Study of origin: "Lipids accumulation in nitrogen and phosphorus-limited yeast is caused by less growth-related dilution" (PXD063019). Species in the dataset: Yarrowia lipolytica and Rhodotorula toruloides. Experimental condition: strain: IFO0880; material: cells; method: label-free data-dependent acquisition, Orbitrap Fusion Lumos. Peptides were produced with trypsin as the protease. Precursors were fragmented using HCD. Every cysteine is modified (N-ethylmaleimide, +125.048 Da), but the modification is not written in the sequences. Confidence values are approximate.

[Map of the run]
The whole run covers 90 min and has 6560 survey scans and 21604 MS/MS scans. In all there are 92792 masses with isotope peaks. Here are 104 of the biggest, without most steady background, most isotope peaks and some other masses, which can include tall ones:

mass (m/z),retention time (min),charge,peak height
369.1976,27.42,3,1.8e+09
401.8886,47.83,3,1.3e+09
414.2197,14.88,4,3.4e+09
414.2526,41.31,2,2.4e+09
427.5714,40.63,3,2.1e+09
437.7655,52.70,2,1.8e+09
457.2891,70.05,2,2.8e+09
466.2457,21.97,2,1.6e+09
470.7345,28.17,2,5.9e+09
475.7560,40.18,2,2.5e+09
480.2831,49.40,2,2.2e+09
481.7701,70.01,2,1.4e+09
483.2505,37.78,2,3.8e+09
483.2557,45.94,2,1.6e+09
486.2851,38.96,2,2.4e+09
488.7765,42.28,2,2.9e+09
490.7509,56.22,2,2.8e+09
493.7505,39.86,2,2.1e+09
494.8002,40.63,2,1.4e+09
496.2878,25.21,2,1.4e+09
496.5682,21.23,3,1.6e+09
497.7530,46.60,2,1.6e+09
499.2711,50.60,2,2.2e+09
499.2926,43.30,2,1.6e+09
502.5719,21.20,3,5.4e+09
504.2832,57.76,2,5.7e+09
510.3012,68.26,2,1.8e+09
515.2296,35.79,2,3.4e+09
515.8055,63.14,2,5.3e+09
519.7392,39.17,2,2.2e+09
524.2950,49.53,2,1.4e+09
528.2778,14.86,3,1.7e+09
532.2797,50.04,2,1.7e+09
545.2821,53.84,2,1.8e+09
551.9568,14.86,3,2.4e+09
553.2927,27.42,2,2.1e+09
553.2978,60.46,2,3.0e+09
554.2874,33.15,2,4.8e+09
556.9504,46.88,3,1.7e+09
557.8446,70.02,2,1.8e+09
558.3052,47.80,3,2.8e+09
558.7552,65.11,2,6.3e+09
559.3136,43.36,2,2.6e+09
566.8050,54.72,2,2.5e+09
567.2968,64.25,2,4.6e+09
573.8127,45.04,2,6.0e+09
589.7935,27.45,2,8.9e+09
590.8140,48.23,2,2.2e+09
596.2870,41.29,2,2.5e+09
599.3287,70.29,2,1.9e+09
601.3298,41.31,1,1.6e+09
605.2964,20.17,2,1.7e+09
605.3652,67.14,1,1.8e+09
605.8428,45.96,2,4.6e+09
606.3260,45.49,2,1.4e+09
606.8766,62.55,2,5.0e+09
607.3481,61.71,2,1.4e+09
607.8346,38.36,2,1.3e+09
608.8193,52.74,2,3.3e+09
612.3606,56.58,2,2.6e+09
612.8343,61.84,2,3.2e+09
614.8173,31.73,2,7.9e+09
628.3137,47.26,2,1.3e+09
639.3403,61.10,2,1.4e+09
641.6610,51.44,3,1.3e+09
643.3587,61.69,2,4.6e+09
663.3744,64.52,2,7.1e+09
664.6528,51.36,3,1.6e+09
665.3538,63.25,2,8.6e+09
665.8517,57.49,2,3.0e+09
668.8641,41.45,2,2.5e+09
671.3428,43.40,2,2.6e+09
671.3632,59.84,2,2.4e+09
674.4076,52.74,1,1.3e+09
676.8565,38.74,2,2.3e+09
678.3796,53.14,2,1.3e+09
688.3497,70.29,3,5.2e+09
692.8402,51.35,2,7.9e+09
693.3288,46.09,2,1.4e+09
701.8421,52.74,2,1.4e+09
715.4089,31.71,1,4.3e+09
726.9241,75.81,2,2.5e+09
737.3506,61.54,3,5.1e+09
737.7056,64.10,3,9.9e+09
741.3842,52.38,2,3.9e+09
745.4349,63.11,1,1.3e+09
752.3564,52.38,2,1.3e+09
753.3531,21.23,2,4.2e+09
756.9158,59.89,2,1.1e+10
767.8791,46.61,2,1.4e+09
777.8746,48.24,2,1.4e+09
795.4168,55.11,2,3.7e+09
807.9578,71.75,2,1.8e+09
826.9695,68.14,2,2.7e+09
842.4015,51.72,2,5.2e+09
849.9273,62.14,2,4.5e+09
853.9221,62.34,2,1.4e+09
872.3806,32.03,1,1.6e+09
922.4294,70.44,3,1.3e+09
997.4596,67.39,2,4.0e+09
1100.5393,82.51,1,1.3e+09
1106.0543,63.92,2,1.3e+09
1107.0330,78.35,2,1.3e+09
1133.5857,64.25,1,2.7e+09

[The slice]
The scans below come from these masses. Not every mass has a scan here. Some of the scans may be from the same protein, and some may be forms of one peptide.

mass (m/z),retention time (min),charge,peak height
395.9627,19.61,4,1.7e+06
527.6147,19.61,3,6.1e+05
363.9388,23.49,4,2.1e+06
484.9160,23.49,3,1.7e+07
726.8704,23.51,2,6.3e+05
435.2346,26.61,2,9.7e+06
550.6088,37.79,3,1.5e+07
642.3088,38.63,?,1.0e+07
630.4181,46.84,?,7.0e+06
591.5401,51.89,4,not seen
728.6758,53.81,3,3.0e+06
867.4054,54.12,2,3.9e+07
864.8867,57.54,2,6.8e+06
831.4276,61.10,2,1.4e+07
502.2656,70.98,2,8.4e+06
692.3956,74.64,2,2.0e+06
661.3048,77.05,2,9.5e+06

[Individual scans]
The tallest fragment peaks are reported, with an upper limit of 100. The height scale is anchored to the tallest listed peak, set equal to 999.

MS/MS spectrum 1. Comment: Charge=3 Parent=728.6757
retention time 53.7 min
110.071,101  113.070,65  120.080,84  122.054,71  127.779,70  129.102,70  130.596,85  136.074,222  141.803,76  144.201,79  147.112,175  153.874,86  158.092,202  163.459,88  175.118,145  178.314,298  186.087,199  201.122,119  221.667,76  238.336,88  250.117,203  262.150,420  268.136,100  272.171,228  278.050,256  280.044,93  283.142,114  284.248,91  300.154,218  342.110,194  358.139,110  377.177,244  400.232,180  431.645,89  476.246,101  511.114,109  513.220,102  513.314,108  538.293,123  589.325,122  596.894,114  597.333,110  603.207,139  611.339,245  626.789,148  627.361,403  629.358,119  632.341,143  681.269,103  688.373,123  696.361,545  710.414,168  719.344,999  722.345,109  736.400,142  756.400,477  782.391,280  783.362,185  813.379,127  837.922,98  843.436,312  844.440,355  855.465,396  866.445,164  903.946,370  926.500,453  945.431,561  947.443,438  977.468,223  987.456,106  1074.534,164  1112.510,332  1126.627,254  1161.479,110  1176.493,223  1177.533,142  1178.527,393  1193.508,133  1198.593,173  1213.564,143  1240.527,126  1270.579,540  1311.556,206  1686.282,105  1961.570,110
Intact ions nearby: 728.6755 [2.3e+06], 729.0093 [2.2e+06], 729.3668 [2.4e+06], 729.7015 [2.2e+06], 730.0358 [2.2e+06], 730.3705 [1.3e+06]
Annotated peaks: imm H = 110.071 | y1-NH3+ = 158.092 | y1+ = 175.118 | y2+ = 272.171 | int(AVE) = 300.154 | y3+ = 400.232 | y4+ = 513.314 | b5-H2O+ = 603.207 | y5+ = 627.361 | y11++ = 632.341 | y6+ = 756.400 | y13++ = 782.391 | y14-H2O++ = 837.922 | y7+ = 855.465 | y15++ = 903.946 | y8+ = 926.500 | y16++ = 977.468 | y10+ = 1126.627 | b11-H2O+ = 1311.556
Best candidate: ETM(+15.99)NENWHSLAVENIQPR
ID confidence: firm
Alternative assignments: -
Source protein: Inositol hexakisphosphate and diphosphoinositol-pentakisphosphate kinase (AAT19DRAFT_10341, A0A2T0A0H9)

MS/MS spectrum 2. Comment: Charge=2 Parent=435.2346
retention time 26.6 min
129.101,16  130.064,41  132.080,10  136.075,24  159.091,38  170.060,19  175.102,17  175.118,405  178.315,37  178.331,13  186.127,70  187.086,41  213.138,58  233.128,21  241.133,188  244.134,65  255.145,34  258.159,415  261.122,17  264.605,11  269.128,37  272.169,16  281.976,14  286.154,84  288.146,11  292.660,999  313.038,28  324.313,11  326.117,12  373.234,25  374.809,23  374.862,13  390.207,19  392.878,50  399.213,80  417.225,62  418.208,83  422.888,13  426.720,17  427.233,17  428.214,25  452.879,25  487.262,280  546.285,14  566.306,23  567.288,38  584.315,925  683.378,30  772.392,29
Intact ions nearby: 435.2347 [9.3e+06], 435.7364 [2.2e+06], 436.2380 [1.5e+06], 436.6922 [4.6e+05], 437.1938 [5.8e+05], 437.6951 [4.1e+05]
Annotated peaks: imm W = 159.091 | y1+ = 175.118 | y4++ = 244.134 | a2+ = 258.159 | b2+ = 286.154 | y5++ = 292.660 | y3+ = 390.207 | parent-NH3++ = 426.720 | y4+ = 487.262 | y5-H2O+ = 566.306 | b5+ = 567.288 | y5+ = 584.315 | y6+ = 683.378
Best candidate: WVPPSQR
ID confidence: firm
Alternative assignments: -
Source protein: Eukaryotic translation initiation factor 3 subunit A (TIF32, A0A2T0A436)

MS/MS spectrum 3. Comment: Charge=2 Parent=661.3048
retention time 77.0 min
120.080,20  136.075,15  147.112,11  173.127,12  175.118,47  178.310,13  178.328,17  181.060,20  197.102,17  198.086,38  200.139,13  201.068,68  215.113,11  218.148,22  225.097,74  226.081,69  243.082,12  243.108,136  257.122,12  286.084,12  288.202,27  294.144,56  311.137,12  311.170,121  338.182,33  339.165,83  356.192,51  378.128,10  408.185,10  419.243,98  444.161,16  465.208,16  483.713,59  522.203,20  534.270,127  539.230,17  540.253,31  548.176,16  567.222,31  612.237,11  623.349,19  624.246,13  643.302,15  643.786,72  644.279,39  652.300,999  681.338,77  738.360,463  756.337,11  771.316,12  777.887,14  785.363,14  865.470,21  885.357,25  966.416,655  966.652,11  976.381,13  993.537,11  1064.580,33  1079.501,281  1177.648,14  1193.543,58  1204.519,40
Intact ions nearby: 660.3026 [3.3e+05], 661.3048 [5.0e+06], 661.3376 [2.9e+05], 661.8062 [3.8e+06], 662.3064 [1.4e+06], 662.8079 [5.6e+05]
Annotated peaks: imm F = 120.080 | y1+ = 175.118 | a2+ = 215.113 | b2-H2O+ = 225.097 | b2-NH3+ = 226.081 | b2+ = 243.108 | int(CG) = 286.084 | y2+ = 288.202 | b3-H2O+ = 338.182 | b3-NH3+ = 339.165 | b3+ = 356.192 | y3+ = 419.243 | y7++ = 483.713 | y4+ = 534.270 | y8++ = 540.253 | b4-NH3+ = 567.222 | b5-NH3+ = 624.246 | parent-H2O++ = 652.300 | y5+ = 681.338 | y6+ = 738.360 | b6-NH3+ = 771.316 | b7-H2O+ = 885.357 | y7+ = 966.416 | y8+ = 1079.501 | y9+ = 1193.543
Best candidate: QNICGFDMLR
ID confidence: firm
Alternative assignments: -
Source protein: Inositol hexakisphosphate and diphosphoinositol-pentakisphosphate kinase (AAT19DRAFT_10341, A0A2T0A0H9)

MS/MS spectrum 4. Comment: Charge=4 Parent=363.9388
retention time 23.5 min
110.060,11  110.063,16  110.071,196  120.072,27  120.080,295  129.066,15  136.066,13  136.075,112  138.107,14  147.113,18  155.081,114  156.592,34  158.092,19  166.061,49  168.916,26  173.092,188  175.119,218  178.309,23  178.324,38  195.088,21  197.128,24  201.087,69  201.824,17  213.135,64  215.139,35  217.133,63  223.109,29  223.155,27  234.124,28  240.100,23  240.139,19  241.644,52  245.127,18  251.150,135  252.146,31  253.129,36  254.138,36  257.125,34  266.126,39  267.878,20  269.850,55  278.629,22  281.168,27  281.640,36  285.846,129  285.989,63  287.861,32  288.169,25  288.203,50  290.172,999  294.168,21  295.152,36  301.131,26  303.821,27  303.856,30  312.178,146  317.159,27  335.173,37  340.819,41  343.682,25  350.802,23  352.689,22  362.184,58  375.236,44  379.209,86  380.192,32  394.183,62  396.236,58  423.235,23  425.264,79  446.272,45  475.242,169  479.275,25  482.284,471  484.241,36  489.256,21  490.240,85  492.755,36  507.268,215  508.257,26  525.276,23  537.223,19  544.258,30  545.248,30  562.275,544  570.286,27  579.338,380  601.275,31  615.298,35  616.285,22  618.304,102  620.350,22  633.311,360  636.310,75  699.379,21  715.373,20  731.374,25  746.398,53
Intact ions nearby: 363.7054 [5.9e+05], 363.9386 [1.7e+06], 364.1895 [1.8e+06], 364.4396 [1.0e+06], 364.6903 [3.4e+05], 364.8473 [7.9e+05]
Annotated peaks: imm H = 110.071 | imm Y = 136.075 | y2++ = 156.592 | y1-NH3+ = 158.092 | a2+ = 173.092 | y1+ = 175.119 | b2+ = 201.087 | y4++ = 281.640 | y2-H2O+ = 294.168 | y2-NH3+ = 295.152 | y2+ = 312.178 | y5++ = 317.159 | int(ELH-H2O) = 362.184 | int(LHQ) = 379.209 | int(ELH) = 380.192 | int(HQQ) = 394.183 | y3+ = 475.242 | y8-H2O++ = 492.755 | int(LHQQ) = 507.268 | y4-H2O+ = 544.258 | y4-NH3+ = 545.248 | y4+ = 562.275 | y9++ = 570.286 | y5-H2O+ = 615.298 | y5-NH3+ = 616.285 | y5+ = 633.311 | y6+ = 746.398
Best candidate: AELHQQLASYHR
ID confidence: firm
Alternative assignments: -
Source protein: P-loop containing nucleoside triphosphate hydrolase protein (AAT19DRAFT_14112, A0A2T0AAQ8)

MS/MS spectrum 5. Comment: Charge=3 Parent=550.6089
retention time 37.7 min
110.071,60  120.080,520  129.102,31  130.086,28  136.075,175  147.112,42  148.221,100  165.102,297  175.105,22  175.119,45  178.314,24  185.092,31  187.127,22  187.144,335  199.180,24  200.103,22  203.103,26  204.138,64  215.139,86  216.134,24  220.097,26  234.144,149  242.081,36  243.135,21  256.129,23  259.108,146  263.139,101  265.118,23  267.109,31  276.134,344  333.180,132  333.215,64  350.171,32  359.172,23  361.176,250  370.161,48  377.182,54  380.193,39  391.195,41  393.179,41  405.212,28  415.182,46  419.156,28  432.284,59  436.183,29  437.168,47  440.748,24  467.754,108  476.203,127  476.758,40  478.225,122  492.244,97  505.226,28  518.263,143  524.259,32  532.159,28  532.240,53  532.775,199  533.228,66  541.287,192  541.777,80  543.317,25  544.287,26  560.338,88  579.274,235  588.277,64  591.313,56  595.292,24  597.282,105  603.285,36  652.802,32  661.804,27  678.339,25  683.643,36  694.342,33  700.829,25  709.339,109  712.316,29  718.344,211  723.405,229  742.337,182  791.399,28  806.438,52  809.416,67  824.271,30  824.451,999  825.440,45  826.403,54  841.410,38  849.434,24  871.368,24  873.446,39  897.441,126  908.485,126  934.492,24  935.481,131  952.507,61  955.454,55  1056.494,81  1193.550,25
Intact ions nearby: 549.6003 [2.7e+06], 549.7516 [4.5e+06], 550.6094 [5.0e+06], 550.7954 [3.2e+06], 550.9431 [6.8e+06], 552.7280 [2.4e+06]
Annotated peaks: imm H = 110.071 | imm Y = 136.075 | y1+ = 175.119 | a2+ = 187.144 | b2+ = 215.139 | int(NVY) = 377.182 | int(LEH) = 380.193 | y3+ = 391.195 | b7++ = 405.212 | y4+ = 478.225 | y5+ = 579.274 | y10-H2O++ = 588.277 | y10++ = 597.282 | y11-H2O++ = 652.802 | y11++ = 661.804 | y12-H2O++ = 709.339 | y12++ = 718.344 | y6+ = 742.337 | b7-H2O+ = 791.399 | b7+ = 809.416 | y7+ = 841.410 | b8+ = 908.485 | y8+ = 955.454 | y9+ = 1056.494 | y10+ = 1193.550
Best candidate: TLLEHTNVYTSSER
ID confidence: firm
Alternative assignments: -
Source protein: Inositol hexakisphosphate and diphosphoinositol-pentakisphosphate kinase (AAT19DRAFT_10341, A0A2T0A0H9)

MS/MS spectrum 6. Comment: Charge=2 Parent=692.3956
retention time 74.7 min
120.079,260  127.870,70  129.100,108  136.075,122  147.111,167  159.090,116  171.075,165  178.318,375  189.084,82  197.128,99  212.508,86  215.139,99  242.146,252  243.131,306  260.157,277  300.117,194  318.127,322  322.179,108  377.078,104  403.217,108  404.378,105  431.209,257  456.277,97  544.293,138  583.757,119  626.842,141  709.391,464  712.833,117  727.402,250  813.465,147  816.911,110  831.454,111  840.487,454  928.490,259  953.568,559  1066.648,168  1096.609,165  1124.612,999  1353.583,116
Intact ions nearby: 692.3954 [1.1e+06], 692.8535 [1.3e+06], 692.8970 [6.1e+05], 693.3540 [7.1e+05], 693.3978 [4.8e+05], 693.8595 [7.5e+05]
Annotated peaks: b2-H2O+ = 171.075 | b2+ = 189.084 | int(PV) = 197.128 | y2-H2O+ = 242.146 | y2-NH3+ = 243.131 | y2+ = 260.157 | b3-H2O+ = 300.117 | b3+ = 318.127 | a4+ = 403.217 | b4+ = 431.209 | y4+ = 456.277 | b5+ = 544.293 | b11++ = 626.842 | y6-H2O+ = 709.391 | y6+ = 727.402 | y7+ = 840.487 | y8+ = 953.568 | y9+ = 1066.648 | b10+ = 1124.612
Best candidate: STEIILRDPVQL
ID confidence: firm
Alternative assignments: -
Source protein: Inositol hexakisphosphate and diphosphoinositol-pentakisphosphate kinase (AAT19DRAFT_10341, A0A2T0A0H9)

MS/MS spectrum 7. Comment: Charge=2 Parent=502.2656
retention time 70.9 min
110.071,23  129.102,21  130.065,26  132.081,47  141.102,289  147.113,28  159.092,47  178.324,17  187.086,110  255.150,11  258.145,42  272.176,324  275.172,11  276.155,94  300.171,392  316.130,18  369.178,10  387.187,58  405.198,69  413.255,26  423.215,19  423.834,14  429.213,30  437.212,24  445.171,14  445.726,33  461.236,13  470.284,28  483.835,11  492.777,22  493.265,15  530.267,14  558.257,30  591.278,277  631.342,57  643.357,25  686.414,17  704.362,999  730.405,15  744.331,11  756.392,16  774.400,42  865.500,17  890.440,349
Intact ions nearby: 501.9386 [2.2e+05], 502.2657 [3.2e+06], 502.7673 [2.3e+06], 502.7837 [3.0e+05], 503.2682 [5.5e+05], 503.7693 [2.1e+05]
Annotated peaks: y1-H2O+ = 129.102 | y1+ = 147.113 | imm W = 159.092 | y2-H2O+ = 258.145 | a2+ = 272.176 | y2+ = 276.155 | b2+ = 300.171 | int(WE) = 316.130 | y3-H2O+ = 387.187 | y3+ = 405.198 | b3+ = 413.255 | int(LWE) = 429.213 | y6-NH3++ = 437.212 | int(WEE) = 445.171 | y6++ = 445.726 | parent-H2O++ = 493.265 | int(LWEE) = 558.257 | y4+ = 591.278 | y5+ = 704.362 | y6+ = 890.440
Best candidate: LWLWEEK
ID confidence: good
Alternative assignments: -
Source protein: Uncharacterized protein (FGENESH: predicted gene_13.198, A0A0K3CP80)

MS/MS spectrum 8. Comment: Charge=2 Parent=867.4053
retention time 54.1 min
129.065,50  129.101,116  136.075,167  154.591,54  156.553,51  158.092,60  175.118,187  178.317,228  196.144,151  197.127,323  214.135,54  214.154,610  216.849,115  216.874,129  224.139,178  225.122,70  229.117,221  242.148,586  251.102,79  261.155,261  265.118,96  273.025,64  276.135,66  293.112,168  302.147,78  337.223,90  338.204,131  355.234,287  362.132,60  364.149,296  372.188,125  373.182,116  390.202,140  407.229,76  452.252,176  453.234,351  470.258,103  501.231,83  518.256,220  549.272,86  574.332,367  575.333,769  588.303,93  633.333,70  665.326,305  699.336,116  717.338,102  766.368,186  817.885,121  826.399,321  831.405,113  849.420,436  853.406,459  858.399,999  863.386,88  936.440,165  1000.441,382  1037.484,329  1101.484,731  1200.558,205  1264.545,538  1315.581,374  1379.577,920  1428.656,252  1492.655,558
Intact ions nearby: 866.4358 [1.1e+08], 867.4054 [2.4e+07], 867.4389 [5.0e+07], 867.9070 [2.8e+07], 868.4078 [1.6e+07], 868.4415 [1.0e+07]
Annotated peaks: y1-H2O+ = 129.101 | imm Y = 136.075 | a2+ = 214.154 | b2-H2O+ = 224.139 | b2-NH3+ = 225.122 | int(ID) = 229.117 | b2+ = 242.148 | y2+ = 261.155 | int(YT) = 265.118 | int(FQ) = 276.135 | b3-H2O+ = 337.223 | b3-NH3+ = 338.204 | b3+ = 355.234 | y3-H2O+ = 372.188 | y3+ = 390.202 | b4-H2O+ = 452.252 | b4-NH3+ = 453.234 | b4+ = 470.258 | y4-NH3+ = 501.231 | y4+ = 518.256 | b5+ = 633.333 | y5+ = 665.326 | b6-NH3+ = 717.338 | y6+ = 766.368 | y7+ = 853.406 | parent-H2O++ = 858.399 | b7-H2O+ = 863.386 | y8-CH4SO+ = 936.440 | y8+ = 1000.441 | y9-CH4SO+ = 1037.484 | y9+ = 1101.484 | y10-CH4SO+ = 1200.558 | y10+ = 1264.545 | y11-CH4SO+ = 1315.581 | y11+ = 1379.577 | y12-CH4SO+ = 1428.656 | y12+ = 1492.655
Best candidate: QLIDYTM(+15.99)STFQENK
ID confidence: firm
Alternative assignments: -
Source protein: NADH:ubiquinone reductase (non-electrogenic) (RHTO0S_03e08020g, A0A061AL67)

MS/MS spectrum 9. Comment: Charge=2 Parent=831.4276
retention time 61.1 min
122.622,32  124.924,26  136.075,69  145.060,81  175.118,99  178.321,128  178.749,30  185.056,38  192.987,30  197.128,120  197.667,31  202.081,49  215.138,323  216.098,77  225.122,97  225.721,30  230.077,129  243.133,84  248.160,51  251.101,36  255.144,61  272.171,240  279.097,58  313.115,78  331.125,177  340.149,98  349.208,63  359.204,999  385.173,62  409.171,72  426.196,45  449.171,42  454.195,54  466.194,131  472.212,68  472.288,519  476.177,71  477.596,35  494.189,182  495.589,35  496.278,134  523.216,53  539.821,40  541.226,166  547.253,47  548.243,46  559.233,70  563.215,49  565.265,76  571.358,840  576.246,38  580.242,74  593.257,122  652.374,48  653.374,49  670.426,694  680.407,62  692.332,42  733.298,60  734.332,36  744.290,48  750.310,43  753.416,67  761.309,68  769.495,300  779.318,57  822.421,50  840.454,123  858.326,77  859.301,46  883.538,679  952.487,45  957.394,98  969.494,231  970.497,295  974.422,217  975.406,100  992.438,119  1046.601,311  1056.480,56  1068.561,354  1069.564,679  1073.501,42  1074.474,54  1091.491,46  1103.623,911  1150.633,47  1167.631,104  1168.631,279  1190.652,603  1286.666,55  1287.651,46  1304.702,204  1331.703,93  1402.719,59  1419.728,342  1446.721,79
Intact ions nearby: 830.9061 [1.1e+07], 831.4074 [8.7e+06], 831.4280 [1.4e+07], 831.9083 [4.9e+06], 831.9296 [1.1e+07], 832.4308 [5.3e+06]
Annotated peaks: imm Y = 136.075 | int(SG) = 145.060 | y1+ = 175.118 | int(NS) = 202.081 | a2+ = 215.138 | b2-H2O+ = 225.122 | int(DN) = 230.077 | b2+ = 243.133 | y2-NH3+ = 255.144 | y2+ = 272.171 | b3-H2O+ = 340.149 | y3+ = 359.204 | b4-H2O+ = 454.195 | y4+ = 472.288 | b5-H2O+ = 541.226 | b5+ = 559.233 | y5+ = 571.358 | y6+ = 670.426 | b7-H2O+ = 761.309 | y7+ = 769.495 | b7+ = 779.318 | parent-H2O++ = 822.421 | y8+ = 883.538 | b9-H2O+ = 974.422 | b9-NH3+ = 975.406 | b9+ = 992.438 | y9+ = 1046.601 | b10-H2O+ = 1073.501 | b10-NH3+ = 1074.474 | b10+ = 1091.491 | y10+ = 1103.623 | y11+ = 1190.652 | y12+ = 1304.702 | y13+ = 1419.728
Best candidate: ELDNSGYNVVVISPR
ID confidence: firm
Alternative assignments: -
Source protein: NADH:ubiquinone reductase (non-electrogenic) (RHTO0S_03e08020g, A0A061AL67)

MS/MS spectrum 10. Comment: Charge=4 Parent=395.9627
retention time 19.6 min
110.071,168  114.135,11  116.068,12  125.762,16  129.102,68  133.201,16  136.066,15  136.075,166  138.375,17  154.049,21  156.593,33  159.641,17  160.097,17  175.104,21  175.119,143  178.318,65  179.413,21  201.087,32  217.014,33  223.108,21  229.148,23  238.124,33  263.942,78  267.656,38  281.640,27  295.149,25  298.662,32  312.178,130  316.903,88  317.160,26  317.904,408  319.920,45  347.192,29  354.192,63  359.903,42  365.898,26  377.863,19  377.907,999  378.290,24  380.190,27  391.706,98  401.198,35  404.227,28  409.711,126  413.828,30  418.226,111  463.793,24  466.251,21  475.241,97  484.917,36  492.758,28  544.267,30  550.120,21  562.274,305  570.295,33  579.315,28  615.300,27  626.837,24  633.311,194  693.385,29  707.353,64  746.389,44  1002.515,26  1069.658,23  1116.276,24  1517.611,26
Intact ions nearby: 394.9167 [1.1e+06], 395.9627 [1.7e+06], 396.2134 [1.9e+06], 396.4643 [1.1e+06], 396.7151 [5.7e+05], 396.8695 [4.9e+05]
Compared with scan 4, the neutral mass is about 128.10 Da heavier. The peaks in common include that scan's y2++, y3+, y4+, y4++, y5+, y5++, y6+ and y9++.
Annotated peaks: imm H = 110.071 | imm Y = 136.075 | y2++ = 156.593 | y1+ = 175.119 | int(AE) = 201.087 | y3++ = 238.124 | y4++ = 281.640 | y2-NH3+ = 295.149 | y2+ = 312.178 | y5++ = 317.160 | b6++ = 354.192 | int(ELH) = 380.190 | parent-NH3++++ = 391.706 | b7-NH3++ = 409.711 | b7++ = 418.226 | b8-NH3++ = 466.251 | y3+ = 475.241 | y12+++ = 484.917 | y8-H2O++ = 492.758 | y4-H2O+ = 544.267 | y4+ = 562.274 | y9++ = 570.295 | y5-H2O+ = 615.300 | y10++ = 626.837 | y5+ = 633.311 | y6+ = 746.389 | y8+ = 1002.515
Best candidate: KAELHQQLASYHR
ID confidence: firm
Alternative assignments: -
Source protein: P-loop containing nucleoside triphosphate hydrolase protein (AAT19DRAFT_14112, A0A2T0AAQ8)

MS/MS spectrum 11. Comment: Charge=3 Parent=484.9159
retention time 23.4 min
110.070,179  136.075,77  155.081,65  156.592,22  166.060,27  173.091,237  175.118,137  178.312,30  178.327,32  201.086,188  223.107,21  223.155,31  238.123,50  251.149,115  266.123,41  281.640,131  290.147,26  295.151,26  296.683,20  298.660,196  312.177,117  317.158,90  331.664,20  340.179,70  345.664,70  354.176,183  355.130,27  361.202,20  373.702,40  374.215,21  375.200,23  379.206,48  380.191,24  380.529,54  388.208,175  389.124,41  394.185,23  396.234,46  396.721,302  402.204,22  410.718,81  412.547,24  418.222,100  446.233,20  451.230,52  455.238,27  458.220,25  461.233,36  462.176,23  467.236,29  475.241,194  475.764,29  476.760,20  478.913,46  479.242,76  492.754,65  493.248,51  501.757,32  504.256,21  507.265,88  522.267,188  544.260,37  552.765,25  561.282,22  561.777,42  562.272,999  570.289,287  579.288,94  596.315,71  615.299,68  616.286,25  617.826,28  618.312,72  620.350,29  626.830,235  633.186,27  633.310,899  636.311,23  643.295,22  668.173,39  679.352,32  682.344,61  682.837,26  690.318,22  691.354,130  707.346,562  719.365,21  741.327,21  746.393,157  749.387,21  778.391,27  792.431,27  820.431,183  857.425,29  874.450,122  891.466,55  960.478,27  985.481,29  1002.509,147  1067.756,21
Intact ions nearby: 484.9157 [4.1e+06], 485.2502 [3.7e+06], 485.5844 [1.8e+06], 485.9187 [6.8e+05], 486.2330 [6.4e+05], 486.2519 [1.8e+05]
Same neutral mass as scan 4, at another charge and at about the same time. Shared peaks include scan 4's y2++, y3+, y4+, y4++, y5+, y5++, y6+ and y9++.
Annotated peaks: imm H = 110.070 | imm Y = 136.075 | y2++ = 156.592 | a2+ = 173.091 | y1+ = 175.118 | b2+ = 201.086 | int(LH-CO) = 223.155 | y3++ = 238.123 | int(LH) = 251.149 | int(HQ) = 266.123 | y4++ = 281.640 | b5++ = 290.147 | y2-NH3+ = 295.151 | y2+ = 312.177 | y5++ = 317.158 | b6-NH3++ = 345.664 | b6++ = 354.176 | y6++ = 373.702 | int(LHQ) = 379.206 | int(ELH) = 380.191 | y9+++ = 380.529 | int(HQQ) = 394.185 | b7-NH3++ = 402.204 | b7++ = 410.718 | y10+++ = 418.222 | b8++ = 446.233 | b4+ = 451.230 | y11+++ = 461.233 | y3+ = 475.241 | parent-H2O+++ = 478.913 | parent-NH3+++ = 479.242 | y8-H2O++ = 492.754 | y8-NH3++ = 493.248 | y8++ = 501.757 | int(LHQQ) = 507.265 | y4-H2O+ = 544.260 | b5-H2O+ = 561.282 | y9-NH3++ = 561.777 | y4+ = 562.272 | y9++ = 570.289 | b5+ = 579.288 | y5-H2O+ = 615.299 | y5-NH3+ = 616.286 | y10-H2O++ = 617.826 | y10-NH3++ = 618.312 | y10++ = 626.830 | y5+ = 633.310 | a6+ = 679.352 | y11-H2O++ = 682.344 | y11-NH3++ = 682.837 | b6-NH3+ = 690.318 | y11++ = 691.354 | b6+ = 707.346 | y6+ = 746.393 | a7+ = 792.431 | b7+ = 820.431 | y7-NH3+ = 857.425 | y7+ = 874.450 | b8+ = 891.466 | y8-NH3+ = 985.481 | y8+ = 1002.509
Best candidate: AELHQQLASYHR
ID confidence: firm
Alternative assignments: -
Source protein: P-loop containing nucleoside triphosphate hydrolase protein (AAT19DRAFT_14112, A0A2T0AAQ8)

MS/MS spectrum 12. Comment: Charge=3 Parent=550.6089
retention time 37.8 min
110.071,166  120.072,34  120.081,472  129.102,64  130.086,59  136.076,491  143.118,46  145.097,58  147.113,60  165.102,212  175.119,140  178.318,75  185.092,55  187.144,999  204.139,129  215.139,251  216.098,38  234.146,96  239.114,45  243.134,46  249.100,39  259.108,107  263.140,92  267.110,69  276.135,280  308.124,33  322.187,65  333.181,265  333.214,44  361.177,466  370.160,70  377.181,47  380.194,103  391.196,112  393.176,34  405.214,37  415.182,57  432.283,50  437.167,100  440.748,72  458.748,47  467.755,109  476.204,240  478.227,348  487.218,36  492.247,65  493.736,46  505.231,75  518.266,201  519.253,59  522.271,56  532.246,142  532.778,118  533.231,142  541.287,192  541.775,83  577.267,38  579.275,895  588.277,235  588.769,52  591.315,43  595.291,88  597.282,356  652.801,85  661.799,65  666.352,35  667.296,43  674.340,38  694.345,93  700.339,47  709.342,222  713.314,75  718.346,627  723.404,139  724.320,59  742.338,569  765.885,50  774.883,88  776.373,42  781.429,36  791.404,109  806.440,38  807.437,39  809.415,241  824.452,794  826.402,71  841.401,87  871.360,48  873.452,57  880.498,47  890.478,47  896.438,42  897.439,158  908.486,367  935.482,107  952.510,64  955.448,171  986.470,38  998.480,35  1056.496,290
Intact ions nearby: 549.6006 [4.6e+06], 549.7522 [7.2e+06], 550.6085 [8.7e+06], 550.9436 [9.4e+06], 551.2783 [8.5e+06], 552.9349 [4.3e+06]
The same precursor as scan 5 and at about the same time. Recurring here: scan 5's y5+, y6+, y7+, y8+, y9+, y10++, y11++ and y12++.
Annotated peaks: imm H = 110.071 | imm Y = 136.076 | y1+ = 175.119 | a2+ = 187.144 | b2+ = 215.139 | int(TN) = 216.098 | int(HT) = 239.114 | int(LE) = 243.134 | int(EH-H2O) = 249.100 | int(VY) = 263.140 | int(EH) = 267.110 | int(NVY) = 377.181 | int(LEH) = 380.194 | y3+ = 391.196 | b7++ = 405.214 | y4+ = 478.227 | y5+ = 579.275 | y10-H2O++ = 588.277 | y10-NH3++ = 588.769 | y10++ = 597.282 | y11-H2O++ = 652.801 | y11++ = 661.799 | y12-H2O++ = 709.342 | y12++ = 718.346 | y6-H2O+ = 724.320 | y6+ = 742.338 | y13-H2O++ = 765.885 | y13++ = 774.883 | b7-H2O+ = 791.404 | b7+ = 809.415 | y7+ = 841.401 | b8-H2O+ = 890.478 | b8+ = 908.486 | y8+ = 955.448 | y9+ = 1056.496
Best candidate: TLLEHTNVYTSSER
ID confidence: firm
Alternative assignments: -
Source protein: Inositol hexakisphosphate and diphosphoinositol-pentakisphosphate kinase (AAT19DRAFT_10341, A0A2T0A0H9)

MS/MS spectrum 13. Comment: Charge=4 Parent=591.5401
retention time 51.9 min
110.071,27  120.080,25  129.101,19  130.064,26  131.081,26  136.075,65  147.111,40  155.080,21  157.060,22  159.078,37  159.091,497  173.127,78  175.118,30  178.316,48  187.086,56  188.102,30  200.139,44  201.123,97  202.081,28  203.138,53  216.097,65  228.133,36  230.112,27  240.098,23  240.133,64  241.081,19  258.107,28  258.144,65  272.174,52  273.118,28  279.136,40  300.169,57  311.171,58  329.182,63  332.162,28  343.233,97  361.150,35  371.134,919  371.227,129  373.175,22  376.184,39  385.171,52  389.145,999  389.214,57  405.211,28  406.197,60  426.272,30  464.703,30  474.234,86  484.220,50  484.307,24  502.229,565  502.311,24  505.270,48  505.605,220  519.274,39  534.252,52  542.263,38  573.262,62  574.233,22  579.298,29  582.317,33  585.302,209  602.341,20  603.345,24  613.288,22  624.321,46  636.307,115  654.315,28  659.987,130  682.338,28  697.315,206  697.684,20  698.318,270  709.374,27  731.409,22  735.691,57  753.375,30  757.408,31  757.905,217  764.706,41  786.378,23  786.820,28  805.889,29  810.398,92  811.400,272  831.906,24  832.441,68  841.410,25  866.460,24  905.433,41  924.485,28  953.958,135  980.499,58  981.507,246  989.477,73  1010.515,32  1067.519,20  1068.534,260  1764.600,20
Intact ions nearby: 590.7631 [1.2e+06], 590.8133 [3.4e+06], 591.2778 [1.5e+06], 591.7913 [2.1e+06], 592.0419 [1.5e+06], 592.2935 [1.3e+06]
Annotated peaks: imm H = 110.071 | imm F = 120.080 | y1-H2O+ = 129.101 | a2+ = 131.081 | imm Y = 136.075 | y1+ = 147.111 | b2+ = 159.078 | b3+ = 273.118 | y4+ = 406.197 | y5+ = 519.274 | b11++ = 613.288 | y17+++ = 636.307 | y18+++ = 659.987 | y6+ = 682.338 | b13-NH3++ = 697.315 | y19+++ = 697.684 | y20+++ = 735.691 | y7+ = 753.375 | y21+++ = 764.706 | b15++ = 805.889 | y15++ = 831.906 | b16++ = 841.410 | y8+ = 866.460 | y16++ = 905.433 | y17++ = 953.958 | y18++ = 989.477 | y10+ = 1010.515
Best candidate: ASNIAPFHYSHQGSLAYIGSDK
ID confidence: firm
Alternative assignments: -
Source protein: NADH:ubiquinone reductase (non-electrogenic) (RHTO0S_03e08020g, A0A061AL67)

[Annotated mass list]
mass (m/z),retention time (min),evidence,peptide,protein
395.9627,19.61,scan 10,KAELHQQLASYHR,P-loop containing nucleoside triphosphate hydrolase protein (A0A2T0AAQ8)
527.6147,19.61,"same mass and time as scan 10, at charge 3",KAELHQQLASYHR,P-loop containing nucleoside triphosphate hydrolase protein (A0A2T0AAQ8)
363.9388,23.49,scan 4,AELHQQLASYHR,P-loop containing nucleoside triphosphate hydrolase protein (A0A2T0AAQ8)
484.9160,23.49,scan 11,AELHQQLASYHR,P-loop containing nucleoside triphosphate hydrolase protein (A0A2T0AAQ8)
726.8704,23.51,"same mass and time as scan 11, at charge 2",AELHQQLASYHR,P-loop containing nucleoside triphosphate hydrolase protein (A0A2T0AAQ8)
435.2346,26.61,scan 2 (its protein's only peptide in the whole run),WVPPSQR,TIF32 (rests on one peptide)
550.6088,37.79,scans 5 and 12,TLLEHTNVYTSSER,Inositol hexakisphosphate and diphosphoinositol-pentakisphosphate kinase (A0A2T0A0H9)
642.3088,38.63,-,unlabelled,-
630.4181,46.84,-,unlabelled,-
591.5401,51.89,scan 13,ASNIAPFHYSHQGSLAYIGSDK,NADH:ubiquinone reductase (non-electrogenic) (A0A061AL67)
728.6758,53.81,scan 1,ETM(+15.99)NENWHSLAVENIQPR,Inositol hexakisphosphate and diphosphoinositol-pentakisphosphate kinase (A0A2T0A0H9)
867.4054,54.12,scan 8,QLIDYTM(+15.99)STFQENK,NADH:ubiquinone reductase (non-electrogenic) (A0A061AL67)
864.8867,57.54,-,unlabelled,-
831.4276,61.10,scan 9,ELDNSGYNVVVISPR,NADH:ubiquinone reductase (non-electrogenic) (A0A061AL67)
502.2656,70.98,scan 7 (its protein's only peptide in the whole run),LWLWEEK,Uncharacterized protein (A0A0K3CP80) (rests on one peptide)
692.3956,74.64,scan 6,STEIILRDPVQL,Inositol hexakisphosphate and diphosphoinositol-pentakisphosphate kinase (A0A2T0A0H9)
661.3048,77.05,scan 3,QNICGFDMLR,Inositol hexakisphosphate and diphosphoinositol-pentakisphosphate kinase (A0A2T0A0H9)

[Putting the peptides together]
- Scans 1, 3, 5, 6 and 12: 4 peptides of Inositol hexakisphosphate and diphosphoinositol-pentakisphosphate kinase (AAT19DRAFT_10341, A0A2T0A0H9). These scans cover residues 301-310, 409-420, 508-521 and 633-650 of its 952 residues.
- Scans 4, 10 and 11: 2 peptides of P-loop containing nucleoside triphosphate hydrolase protein (AAT19DRAFT_14112, A0A2T0AAQ8). These scans cover residues 736-748 of its 1135 residues.
- Scans 8, 9 and 13: 3 peptides of NADH:ubiquinone reductase (non-electrogenic) (RHTO0S_03e08020g, A0A061AL67). These scans cover residues 162-176, 364-377 and 519-540 of its 597 residues.